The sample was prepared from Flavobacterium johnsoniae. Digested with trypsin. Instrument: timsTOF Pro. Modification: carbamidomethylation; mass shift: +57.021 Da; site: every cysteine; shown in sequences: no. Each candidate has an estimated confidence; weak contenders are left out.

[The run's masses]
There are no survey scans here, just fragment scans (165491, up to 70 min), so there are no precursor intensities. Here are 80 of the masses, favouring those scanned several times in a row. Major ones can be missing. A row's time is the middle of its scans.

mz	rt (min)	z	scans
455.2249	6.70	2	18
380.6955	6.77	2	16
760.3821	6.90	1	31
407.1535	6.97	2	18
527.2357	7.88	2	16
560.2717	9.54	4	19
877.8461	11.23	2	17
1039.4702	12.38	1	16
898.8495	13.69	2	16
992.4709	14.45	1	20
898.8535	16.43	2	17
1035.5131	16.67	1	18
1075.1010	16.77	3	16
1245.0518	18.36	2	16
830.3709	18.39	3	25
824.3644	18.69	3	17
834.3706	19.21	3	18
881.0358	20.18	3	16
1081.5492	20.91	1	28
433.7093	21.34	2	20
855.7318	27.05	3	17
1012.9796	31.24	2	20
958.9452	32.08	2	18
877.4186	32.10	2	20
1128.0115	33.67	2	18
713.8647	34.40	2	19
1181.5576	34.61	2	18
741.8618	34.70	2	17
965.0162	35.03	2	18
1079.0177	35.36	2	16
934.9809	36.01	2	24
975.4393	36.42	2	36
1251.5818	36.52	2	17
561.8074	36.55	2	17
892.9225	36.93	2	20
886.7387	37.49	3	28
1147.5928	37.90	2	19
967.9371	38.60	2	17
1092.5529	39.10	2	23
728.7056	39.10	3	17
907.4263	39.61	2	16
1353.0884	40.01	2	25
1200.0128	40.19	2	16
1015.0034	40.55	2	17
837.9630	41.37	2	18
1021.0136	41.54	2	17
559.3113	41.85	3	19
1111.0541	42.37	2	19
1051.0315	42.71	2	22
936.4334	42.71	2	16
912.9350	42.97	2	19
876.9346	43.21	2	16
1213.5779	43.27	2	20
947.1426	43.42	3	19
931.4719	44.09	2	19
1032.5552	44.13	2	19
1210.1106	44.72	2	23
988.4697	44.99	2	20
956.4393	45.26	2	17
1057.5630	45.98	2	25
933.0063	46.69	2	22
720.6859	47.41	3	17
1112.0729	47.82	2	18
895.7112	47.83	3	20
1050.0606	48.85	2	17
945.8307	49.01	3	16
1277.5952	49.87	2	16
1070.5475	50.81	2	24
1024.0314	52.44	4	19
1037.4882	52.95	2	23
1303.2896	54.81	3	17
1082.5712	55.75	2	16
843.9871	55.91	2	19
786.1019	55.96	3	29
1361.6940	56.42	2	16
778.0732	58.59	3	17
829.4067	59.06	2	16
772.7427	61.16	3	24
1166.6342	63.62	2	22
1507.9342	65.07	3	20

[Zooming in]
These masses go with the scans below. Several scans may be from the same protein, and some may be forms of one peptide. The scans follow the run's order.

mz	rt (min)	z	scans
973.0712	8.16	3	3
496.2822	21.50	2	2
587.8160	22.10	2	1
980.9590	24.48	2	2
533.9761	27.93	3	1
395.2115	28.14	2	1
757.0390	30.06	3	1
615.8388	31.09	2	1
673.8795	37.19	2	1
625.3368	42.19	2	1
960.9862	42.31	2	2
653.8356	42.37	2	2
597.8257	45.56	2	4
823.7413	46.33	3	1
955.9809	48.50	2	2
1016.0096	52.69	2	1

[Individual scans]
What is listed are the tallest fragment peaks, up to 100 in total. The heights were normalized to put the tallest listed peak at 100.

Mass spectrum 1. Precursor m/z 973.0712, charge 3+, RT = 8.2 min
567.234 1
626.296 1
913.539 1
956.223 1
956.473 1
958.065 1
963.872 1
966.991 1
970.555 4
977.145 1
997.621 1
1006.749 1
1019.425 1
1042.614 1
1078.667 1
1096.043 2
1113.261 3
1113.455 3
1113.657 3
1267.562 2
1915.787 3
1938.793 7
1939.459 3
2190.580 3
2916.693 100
Rank 1: no reliable match

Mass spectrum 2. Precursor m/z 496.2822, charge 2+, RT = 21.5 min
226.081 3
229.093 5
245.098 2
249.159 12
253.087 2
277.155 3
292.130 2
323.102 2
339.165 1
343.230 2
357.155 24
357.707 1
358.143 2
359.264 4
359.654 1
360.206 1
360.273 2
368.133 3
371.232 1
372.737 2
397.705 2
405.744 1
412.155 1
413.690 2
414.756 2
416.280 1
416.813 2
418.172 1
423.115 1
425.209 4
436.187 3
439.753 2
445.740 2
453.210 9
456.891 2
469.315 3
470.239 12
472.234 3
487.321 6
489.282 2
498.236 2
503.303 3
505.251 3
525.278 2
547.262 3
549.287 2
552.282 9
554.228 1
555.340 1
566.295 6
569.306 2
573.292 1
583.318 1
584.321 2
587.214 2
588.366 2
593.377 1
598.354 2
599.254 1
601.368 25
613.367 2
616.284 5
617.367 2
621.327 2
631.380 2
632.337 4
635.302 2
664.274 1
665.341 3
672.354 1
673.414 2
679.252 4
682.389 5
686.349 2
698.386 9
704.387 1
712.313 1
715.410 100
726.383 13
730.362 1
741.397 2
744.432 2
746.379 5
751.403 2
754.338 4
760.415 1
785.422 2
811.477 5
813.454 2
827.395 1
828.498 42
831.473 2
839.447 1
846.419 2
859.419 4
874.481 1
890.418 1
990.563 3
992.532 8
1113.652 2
Rank 1: YLNNQIVK
Estimated confidence: very strong
From: histidine kinase (Fjoh_3354, A5FEK4)
Annotation:
mz,ion
229.09,internal NN
249.16,a_2
277.16,b_2
357.16,internal NNQ
359.26,y_3
414.76,y_7++
469.32,y_4-H2O
470.24,internal LNNQ
487.32,y_4
601.37,y_5
616.28,b_5-NH3
698.39,y_6-NH3
715.41,y_6
746.38,b_6
811.48,y_7-NH3
828.50,y_7

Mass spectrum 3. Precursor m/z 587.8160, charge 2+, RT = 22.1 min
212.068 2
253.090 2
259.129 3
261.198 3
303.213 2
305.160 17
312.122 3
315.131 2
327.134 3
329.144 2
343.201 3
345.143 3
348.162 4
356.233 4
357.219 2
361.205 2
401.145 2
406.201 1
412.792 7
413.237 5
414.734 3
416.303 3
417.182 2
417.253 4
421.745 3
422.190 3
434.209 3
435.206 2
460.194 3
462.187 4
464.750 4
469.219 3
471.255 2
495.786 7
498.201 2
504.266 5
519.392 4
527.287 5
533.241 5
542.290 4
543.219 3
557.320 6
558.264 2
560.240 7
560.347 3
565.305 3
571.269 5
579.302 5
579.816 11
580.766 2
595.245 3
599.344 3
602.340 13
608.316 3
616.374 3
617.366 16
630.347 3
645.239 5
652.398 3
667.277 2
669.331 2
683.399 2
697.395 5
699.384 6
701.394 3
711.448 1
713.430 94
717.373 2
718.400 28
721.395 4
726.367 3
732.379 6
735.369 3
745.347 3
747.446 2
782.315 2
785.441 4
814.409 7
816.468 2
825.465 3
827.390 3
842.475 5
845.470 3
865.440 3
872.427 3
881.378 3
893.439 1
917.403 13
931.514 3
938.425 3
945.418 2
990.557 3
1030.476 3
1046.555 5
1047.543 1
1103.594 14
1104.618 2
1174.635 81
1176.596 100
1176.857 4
Rank 1: AGGFEPEALKR
Estimated confidence: very strong
From: RND family efflux transporter, MFP subunit (SAMN05444388_11473, A0A1M5UNT3)
Annotation:
mz,ion
303.21,y_2
357.22,y_6++
416.30,y_3
421.75,y_7++
579.30,parent-NH3++
599.34,y_5-NH3
616.37,y_5
713.43,y_6
842.48,y_7
872.43,b_9
1046.56,y_9
1103.59,y_10

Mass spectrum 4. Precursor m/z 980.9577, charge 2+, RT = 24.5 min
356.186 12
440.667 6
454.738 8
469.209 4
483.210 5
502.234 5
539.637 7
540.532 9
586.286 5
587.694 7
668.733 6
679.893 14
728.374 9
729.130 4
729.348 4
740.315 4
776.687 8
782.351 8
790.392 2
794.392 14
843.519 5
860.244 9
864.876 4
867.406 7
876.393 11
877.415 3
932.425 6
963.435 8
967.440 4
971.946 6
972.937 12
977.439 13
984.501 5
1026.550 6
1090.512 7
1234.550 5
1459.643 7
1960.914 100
Rank 1: VQQEELEQTNEELSER
Estimated confidence: strong
From: histidine kinase (Fjoh_3354, A5FEK4)
Annotation:
mz,ion
356.19,b_3
867.41,y_14++
876.39,y_7
967.44,b_8-NH3
971.95,parent-H2O++
977.44,y_8
1234.55,y_10
1459.64,y_12-NH3

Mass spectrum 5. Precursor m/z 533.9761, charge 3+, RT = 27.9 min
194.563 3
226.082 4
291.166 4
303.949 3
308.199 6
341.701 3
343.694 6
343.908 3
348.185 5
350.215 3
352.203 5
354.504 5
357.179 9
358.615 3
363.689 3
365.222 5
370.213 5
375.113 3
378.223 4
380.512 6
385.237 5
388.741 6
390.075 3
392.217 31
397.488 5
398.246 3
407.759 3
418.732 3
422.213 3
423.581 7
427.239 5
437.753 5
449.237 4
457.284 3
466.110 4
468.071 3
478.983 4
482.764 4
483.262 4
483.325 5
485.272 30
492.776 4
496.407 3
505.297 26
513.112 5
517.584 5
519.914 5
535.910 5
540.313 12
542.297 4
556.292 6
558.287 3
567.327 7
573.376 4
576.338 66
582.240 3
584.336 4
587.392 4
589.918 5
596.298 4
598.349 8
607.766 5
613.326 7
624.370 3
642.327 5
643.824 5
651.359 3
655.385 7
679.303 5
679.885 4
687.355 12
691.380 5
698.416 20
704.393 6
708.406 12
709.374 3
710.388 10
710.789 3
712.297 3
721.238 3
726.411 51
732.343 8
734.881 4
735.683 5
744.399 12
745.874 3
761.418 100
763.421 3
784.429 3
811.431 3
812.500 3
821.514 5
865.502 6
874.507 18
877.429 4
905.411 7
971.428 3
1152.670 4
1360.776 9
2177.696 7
Rank 1: IQKGEGLIGQAITSGK
Estimated confidence: very strong
From: histidine kinase (Fjoh_3354, A5FEK4)
Annotation:
mz,ion
291.17,y_3
343.69,y_7-H2O++
357.18,internal GEGL
392.22,y_4
437.75,y_9++
505.30,y_5
576.34,y_6
596.30,b_6-NH3
613.33,b_6
655.39,b_13++
679.89,y_14++
687.36,y_7-NH3
698.42,a_7
704.39,y_7
708.41,b_7-H2O
709.37,b_7-NH3
726.41,b_7
744.40,y_8-NH3
761.42,y_8
874.51,y_9

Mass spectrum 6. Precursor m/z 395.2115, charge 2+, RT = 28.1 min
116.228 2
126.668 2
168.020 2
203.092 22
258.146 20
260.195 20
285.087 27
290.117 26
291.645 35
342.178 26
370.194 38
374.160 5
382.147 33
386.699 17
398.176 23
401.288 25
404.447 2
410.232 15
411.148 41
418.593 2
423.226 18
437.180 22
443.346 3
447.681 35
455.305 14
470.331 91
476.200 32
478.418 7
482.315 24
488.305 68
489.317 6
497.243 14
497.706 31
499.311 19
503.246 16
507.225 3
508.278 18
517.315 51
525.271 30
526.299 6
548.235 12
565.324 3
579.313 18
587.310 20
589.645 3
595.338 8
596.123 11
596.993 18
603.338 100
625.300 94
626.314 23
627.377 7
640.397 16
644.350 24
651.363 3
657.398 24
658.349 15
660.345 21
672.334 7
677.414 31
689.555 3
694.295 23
Rank 1: unidentified

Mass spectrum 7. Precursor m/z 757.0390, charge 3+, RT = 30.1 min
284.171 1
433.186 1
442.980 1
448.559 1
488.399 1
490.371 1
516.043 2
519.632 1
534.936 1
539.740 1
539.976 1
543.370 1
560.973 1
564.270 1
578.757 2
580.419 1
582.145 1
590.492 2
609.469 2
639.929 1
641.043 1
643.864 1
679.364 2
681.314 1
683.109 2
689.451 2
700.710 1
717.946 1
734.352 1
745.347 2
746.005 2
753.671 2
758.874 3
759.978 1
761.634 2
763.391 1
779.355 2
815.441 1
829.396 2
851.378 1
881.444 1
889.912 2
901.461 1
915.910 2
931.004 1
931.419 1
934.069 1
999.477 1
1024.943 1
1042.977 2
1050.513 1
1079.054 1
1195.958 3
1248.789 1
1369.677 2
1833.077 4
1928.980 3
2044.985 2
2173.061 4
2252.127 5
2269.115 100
Rank 1: no confident match

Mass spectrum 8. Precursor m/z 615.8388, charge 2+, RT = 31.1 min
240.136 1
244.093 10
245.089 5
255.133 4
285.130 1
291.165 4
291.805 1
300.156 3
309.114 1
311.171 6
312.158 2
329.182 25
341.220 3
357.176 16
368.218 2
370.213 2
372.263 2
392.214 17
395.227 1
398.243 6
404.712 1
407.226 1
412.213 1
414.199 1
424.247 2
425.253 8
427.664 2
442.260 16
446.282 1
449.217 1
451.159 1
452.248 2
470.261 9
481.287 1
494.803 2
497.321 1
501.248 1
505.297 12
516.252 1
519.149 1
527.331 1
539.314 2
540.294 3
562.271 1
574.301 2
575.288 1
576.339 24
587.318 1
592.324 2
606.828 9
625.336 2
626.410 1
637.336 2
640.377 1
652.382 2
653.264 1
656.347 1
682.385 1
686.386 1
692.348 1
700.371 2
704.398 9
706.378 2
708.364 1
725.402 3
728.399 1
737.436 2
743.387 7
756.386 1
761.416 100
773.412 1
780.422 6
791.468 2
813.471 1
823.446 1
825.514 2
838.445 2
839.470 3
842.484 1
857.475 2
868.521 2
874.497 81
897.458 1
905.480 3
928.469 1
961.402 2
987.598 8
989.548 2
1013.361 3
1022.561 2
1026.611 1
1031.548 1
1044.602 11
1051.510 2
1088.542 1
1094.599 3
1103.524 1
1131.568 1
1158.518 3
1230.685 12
Against scan 5, the neutral mass is about 369.24 Da lighter. Shared peaks include that scan's y_3, y_4, y_5, y_6, y_7, y_8 and y_9. Moved by the same mass: that scan's b_7 to 357.18 (b_4 here).
Rank 1: GEGLIGQAITSGK
Estimated confidence: very strong
From: histidine kinase (Fjoh_3354, A5FEK4)
Annotation:
mz,ion
244.09,b_3
291.17,y_3
300.16,internal EGL
329.18,a_4
341.22,internal GLIG
357.18,b_4
392.21,y_4
452.25,b_5-H2O
470.26,b_5
505.30,y_5
576.34,y_6
587.32,y_12++
606.83,parent-H2O++
637.34,b_7-H2O
686.39,y_7-H2O
704.40,y_7
708.36,b_8-H2O
761.42,y_8
839.47,b_9
857.48,y_9-NH3
874.50,y_9
987.60,y_10
1026.61,y_11-H2O
1044.60,y_11

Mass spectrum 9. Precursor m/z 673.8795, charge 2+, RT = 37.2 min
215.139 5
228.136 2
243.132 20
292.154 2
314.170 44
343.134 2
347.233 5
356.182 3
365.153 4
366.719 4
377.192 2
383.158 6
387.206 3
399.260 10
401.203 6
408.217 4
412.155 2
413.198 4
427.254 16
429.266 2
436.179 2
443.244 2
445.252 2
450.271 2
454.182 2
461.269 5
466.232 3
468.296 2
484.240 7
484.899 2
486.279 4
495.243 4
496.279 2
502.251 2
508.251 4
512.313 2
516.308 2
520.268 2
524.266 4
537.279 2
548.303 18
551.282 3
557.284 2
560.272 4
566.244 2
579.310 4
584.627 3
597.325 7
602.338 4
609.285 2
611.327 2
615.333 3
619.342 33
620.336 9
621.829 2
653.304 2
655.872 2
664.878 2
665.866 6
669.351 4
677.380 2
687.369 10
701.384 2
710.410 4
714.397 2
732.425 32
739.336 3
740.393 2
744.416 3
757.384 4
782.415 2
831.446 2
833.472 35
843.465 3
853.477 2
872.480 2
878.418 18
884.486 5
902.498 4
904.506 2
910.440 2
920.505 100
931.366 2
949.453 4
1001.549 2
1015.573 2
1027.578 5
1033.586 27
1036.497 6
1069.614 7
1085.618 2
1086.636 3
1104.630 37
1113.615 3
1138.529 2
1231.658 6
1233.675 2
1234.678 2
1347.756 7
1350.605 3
Rank 1: IEAISTIASNISK
Estimated confidence: very strong
From: histidine kinase (Fjoh_3354, A5FEK4)
Annotation:
mz,ion
215.14,a_2
228.14,internal NI
243.13,b_2
314.17,b_3
347.23,y_3
366.72,y_7++
399.26,a_4
401.20,internal EAIS
427.25,b_4
461.27,y_4
496.28,b_5-H2O
548.30,y_5
597.33,b_6-H2O
615.33,b_6
619.34,y_6
664.88,parent-H2O++
710.41,b_7-H2O
732.43,y_7
833.47,y_8
902.50,y_9-H2O
920.51,y_9
1015.57,y_10-H2O
1033.59,y_10
1085.62,a_11
1104.63,y_11
1113.62,b_11
1233.68,y_12
1234.68,y_12 isotope

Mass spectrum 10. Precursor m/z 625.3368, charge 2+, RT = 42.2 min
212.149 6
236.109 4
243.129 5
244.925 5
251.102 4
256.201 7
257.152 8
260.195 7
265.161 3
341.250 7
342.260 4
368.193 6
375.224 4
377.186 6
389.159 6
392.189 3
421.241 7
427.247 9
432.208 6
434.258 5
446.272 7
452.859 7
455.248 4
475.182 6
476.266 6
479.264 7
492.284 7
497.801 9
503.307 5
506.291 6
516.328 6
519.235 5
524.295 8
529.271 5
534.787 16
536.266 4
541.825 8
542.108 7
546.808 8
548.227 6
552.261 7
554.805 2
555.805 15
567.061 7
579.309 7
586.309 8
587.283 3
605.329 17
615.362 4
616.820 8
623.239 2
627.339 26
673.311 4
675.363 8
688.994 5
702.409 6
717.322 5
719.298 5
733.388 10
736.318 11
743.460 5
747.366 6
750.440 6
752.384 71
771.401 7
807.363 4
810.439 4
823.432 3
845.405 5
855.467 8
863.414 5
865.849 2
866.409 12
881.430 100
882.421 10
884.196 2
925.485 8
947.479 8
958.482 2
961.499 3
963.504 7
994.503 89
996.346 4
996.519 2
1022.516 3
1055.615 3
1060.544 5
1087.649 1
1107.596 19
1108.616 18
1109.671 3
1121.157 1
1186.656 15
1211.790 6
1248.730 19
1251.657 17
Rank 1: AALIEFETDLK
Estimated confidence: very strong
From: RND family efflux transporter, MFP subunit (SAMN05444388_11473, A0A1M5UNT3)
Annotation:
mz,ion
260.20,y_2
375.22,y_3
432.21,y_7-H2O++
476.27,y_4
616.82,parent-NH3++
627.34,b_6-H2O
752.38,y_6
863.41,y_7-H2O
881.43,y_7
994.50,y_8
1107.60,y_9

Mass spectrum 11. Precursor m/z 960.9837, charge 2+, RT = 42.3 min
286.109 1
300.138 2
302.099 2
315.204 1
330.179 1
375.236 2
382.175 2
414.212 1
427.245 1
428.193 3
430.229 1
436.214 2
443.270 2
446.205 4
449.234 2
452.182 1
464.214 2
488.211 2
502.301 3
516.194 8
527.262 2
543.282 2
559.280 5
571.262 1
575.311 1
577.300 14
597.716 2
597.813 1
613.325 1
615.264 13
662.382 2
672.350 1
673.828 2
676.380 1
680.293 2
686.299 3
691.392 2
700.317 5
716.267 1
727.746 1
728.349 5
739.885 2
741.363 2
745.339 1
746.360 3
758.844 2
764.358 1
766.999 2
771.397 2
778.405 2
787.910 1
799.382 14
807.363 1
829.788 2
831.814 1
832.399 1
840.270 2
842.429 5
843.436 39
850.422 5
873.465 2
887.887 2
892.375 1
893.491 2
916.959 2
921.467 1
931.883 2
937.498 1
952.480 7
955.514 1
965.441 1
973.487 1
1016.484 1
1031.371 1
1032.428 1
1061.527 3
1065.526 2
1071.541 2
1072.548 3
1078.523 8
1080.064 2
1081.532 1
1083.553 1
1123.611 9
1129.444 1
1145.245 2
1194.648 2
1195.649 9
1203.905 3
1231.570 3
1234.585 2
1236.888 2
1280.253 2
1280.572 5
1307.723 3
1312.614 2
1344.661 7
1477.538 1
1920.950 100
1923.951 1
Rank 1: AGTSFIICDIPENQISR
Estimated confidence: strong
From: RND family efflux transporter, MFP subunit (SAMN05444388_11473, A0A1M5UNT3)
Annotation:
mz,ion
375.24,y_3
446.21,b_5-H2O
464.21,b_5
559.28,b_6-H2O
577.30,b_6
832.40,b_8-H2O
843.44,y_7
850.42,b_8
916.96,y_16-NH3++
952.48,parent-NH3++
965.44,b_9
1071.54,y_9
1078.52,b_10
1231.57,y_10
1344.66,y_11
1920.95,parent
Likely interfering peptide: DGEDVVIAPAIPDSDIPAK, 2+, precursor 961.49. Ions: b_3 302.10, y_3 315.20, b_5 516.19, b_6 615.26, b_7 728.35, b_8 799.38, y_8 842.43, y_9 955.51, y_13 1307.72

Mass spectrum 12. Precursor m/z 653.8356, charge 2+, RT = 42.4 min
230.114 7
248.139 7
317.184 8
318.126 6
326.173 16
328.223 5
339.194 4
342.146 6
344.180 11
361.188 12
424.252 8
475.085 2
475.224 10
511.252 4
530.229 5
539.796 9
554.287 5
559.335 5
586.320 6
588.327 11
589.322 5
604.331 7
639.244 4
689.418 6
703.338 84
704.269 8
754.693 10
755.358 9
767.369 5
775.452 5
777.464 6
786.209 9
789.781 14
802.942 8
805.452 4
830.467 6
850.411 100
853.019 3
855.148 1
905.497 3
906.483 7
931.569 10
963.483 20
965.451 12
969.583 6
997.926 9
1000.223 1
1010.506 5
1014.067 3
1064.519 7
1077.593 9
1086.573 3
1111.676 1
Rank 1: ETLIFDLNEGR
Estimated confidence: very strong
From: histidine kinase (Fjoh_3354, A5FEK4)
Annotation:
mz,ion
326.17,b_3-H2O
328.22,internal TLI
344.18,b_3
361.19,y_3
475.22,y_4
586.32,b_5-H2O
589.32,y_10++
604.33,b_5
703.34,y_6
850.41,y_7
963.48,y_8

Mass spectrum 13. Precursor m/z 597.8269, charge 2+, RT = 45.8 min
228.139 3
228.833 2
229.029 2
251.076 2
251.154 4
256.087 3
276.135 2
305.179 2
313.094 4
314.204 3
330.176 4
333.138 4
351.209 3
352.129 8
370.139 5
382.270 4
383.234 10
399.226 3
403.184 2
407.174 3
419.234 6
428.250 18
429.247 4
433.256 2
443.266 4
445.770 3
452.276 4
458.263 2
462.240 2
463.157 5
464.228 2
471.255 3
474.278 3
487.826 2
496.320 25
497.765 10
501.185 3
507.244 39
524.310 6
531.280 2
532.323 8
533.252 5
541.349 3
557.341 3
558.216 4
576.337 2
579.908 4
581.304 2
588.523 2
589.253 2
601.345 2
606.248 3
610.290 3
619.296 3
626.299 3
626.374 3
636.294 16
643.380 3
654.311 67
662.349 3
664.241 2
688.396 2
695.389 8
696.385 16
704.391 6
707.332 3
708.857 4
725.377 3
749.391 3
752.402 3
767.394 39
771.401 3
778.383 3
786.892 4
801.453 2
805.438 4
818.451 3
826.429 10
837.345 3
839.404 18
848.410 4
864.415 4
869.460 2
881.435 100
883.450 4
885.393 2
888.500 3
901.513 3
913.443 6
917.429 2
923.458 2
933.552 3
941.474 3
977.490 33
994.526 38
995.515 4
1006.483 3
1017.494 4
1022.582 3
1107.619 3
Rank 1: unidentified

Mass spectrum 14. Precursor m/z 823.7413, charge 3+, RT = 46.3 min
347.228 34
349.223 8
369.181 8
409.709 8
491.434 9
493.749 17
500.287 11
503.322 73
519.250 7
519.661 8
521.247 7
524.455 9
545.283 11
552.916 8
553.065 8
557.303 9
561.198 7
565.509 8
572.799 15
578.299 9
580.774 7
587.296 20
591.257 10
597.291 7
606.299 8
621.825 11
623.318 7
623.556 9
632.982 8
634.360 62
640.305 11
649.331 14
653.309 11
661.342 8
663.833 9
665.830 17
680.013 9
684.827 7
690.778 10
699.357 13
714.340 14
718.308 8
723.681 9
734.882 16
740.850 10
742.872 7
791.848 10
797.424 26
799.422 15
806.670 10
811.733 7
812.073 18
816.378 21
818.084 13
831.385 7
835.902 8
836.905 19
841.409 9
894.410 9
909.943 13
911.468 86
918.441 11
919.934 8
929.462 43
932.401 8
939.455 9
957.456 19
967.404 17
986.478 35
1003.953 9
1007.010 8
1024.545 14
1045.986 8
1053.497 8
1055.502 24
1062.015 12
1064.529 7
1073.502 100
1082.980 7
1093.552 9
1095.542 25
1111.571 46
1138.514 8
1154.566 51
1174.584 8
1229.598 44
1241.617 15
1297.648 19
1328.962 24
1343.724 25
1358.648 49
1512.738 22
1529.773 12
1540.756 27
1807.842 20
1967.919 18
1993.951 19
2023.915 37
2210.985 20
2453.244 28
Rank 1: VDDTKADALGSVGESLNYMGVSLK
Estimated confidence: very strong
From: histidine kinase (Fjoh_3354, A5FEK4)
Annotation:
mz,ion
347.23,y_3
493.75,b_10++
503.32,y_5
606.30,b_13-H2O++
634.36,y_6
649.33,y_12++
714.34,b_15-H2O++
797.42,y_7
816.38,b_8
818.08,parent-NH3+++
836.91,b_17++
911.47,y_8
918.44,b_18++
929.46,b_9
986.48,b_10
1003.95,b_20-NH3++
1024.55,y_9
1053.50,b_21-NH3++
1055.50,b_11-H2O
1062.02,b_21++
1073.50,b_11
1093.55,y_10-H2O
1111.57,y_10
1154.57,b_12-H2O
1229.60,b_13
1297.65,y_12
1358.65,b_14
1540.76,y_15
2023.92,b_20

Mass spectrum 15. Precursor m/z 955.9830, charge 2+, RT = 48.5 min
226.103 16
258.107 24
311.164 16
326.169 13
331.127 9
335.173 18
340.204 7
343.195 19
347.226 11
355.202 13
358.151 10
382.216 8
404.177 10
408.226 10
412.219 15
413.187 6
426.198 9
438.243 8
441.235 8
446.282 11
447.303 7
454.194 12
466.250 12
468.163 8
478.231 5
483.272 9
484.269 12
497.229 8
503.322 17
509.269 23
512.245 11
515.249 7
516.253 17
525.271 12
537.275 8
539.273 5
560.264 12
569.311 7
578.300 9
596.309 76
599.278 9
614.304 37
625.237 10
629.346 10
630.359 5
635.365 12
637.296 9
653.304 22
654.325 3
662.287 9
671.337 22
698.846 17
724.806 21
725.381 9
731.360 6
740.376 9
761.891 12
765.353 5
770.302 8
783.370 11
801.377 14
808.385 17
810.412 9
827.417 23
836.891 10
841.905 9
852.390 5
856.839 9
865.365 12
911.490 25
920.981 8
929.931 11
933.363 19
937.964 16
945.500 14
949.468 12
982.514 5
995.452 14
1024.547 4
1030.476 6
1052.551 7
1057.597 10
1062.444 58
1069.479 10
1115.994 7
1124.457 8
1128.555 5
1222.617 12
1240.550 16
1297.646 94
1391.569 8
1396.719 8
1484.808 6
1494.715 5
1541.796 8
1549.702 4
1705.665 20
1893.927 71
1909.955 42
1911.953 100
Relative to scan 14, this peptide measures about 558.25 Da lighter. Recurring here: scan 14's y_3, y_5, y_9 and y_12. Moved by the same mass: that scan's b_11 to 515.25 (b_6 here), b_13 to 671.34 (b_8 here).
Rank 1: ADALGSVGESLNYMGVSLK
Estimated confidence: strong
From: histidine kinase (Fjoh_3354, A5FEK4)
Annotation:
mz,ion
258.11,b_3
347.23,y_3
478.23,internal SLNY
497.23,b_6-H2O
503.32,y_5
515.25,b_6
596.31,b_7-H2O
614.30,b_7
671.34,b_8
761.89,y_15-H2O++
827.42,y_16++
1024.55,y_9
1222.62,y_11-H2O
1297.65,y_12
1396.72,y_13

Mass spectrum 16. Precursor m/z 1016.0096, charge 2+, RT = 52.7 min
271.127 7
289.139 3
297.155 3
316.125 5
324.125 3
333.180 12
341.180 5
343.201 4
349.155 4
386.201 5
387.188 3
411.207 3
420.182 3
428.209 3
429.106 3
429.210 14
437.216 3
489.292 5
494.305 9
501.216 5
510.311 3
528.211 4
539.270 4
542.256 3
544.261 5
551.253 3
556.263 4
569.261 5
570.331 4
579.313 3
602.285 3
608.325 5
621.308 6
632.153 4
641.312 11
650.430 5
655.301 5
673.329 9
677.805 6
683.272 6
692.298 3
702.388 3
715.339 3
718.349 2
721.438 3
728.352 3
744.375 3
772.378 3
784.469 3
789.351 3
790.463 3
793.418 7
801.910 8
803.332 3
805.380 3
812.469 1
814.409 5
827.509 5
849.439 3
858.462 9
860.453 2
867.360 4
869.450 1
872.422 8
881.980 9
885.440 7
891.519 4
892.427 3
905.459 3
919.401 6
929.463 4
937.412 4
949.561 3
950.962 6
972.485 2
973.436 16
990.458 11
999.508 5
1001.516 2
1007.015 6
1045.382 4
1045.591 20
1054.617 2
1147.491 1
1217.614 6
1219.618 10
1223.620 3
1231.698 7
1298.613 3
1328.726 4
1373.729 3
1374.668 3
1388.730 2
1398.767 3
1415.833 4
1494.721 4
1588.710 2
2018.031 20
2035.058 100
Rank 1: EWLQTGVAELNNVMLGEK
Estimated confidence: strong
From: histidine kinase (Fjoh_3354, A5FEK4)
Annotation:
mz,ion
316.13,b_2
333.18,y_3
411.21,b_3-H2O
429.21,b_3
539.27,b_4-H2O
715.34,b_6
801.91,y_15++
814.41,b_7
849.44,y_16-H2O++
858.46,y_16++
885.44,b_8
1007.02,parent-H2O++
1217.61,y_11
1223.62,b_11-H2O
1373.73,y_13

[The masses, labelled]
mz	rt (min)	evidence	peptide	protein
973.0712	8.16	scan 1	unlabelled	-
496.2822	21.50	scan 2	YLNNQIVK	histidine kinase (A5FEK4)
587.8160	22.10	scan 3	AGGFEPEALKR	RND family efflux transporter, MFP subunit (A0A1M5UNT3)
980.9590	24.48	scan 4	VQQEELEQTNEELSER	histidine kinase (A5FEK4)
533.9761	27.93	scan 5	IQKGEGLIGQAITSGK	histidine kinase (A5FEK4)
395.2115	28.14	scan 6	unlabelled	-
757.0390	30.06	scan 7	unlabelled	-
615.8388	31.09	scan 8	GEGLIGQAITSGK	histidine kinase (A5FEK4)
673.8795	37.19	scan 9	IEAISTIASNISK	histidine kinase (A5FEK4)
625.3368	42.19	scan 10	AALIEFETDLK	RND family efflux transporter, MFP subunit (A0A1M5UNT3)
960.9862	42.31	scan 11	AGTSFIICDIPENQISR	RND family efflux transporter, MFP subunit (A0A1M5UNT3)
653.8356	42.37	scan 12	ETLIFDLNEGR	histidine kinase (A5FEK4)
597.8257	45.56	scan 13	unlabelled	-
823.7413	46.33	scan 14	VDDTKADALGSVGESLNYMGVSLK	histidine kinase (A5FEK4)
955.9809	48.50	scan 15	ADALGSVGESLNYMGVSLK	histidine kinase (A5FEK4)
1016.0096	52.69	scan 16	EWLQTGVAELNNVMLGEK	histidine kinase (A5FEK4)

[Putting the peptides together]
- Scans 2, 4, 5, 8, 9, 12, 14, 15 and 16: 9 peptides of histidine kinase (Fjoh_3354, A5FEK4). These scans cover residues 121-128, 134-144, 226-238, 245-268, 278-295, 344-359 and 479-494 of its 1189 residues.
- Scans 3, 10 and 11: 3 peptides of RND family efflux transporter, MFP subunit (SAMN05444388_11473, A0A1M5UNT3). These scans cover residues 161-182 and 185-201 of its 336 residues.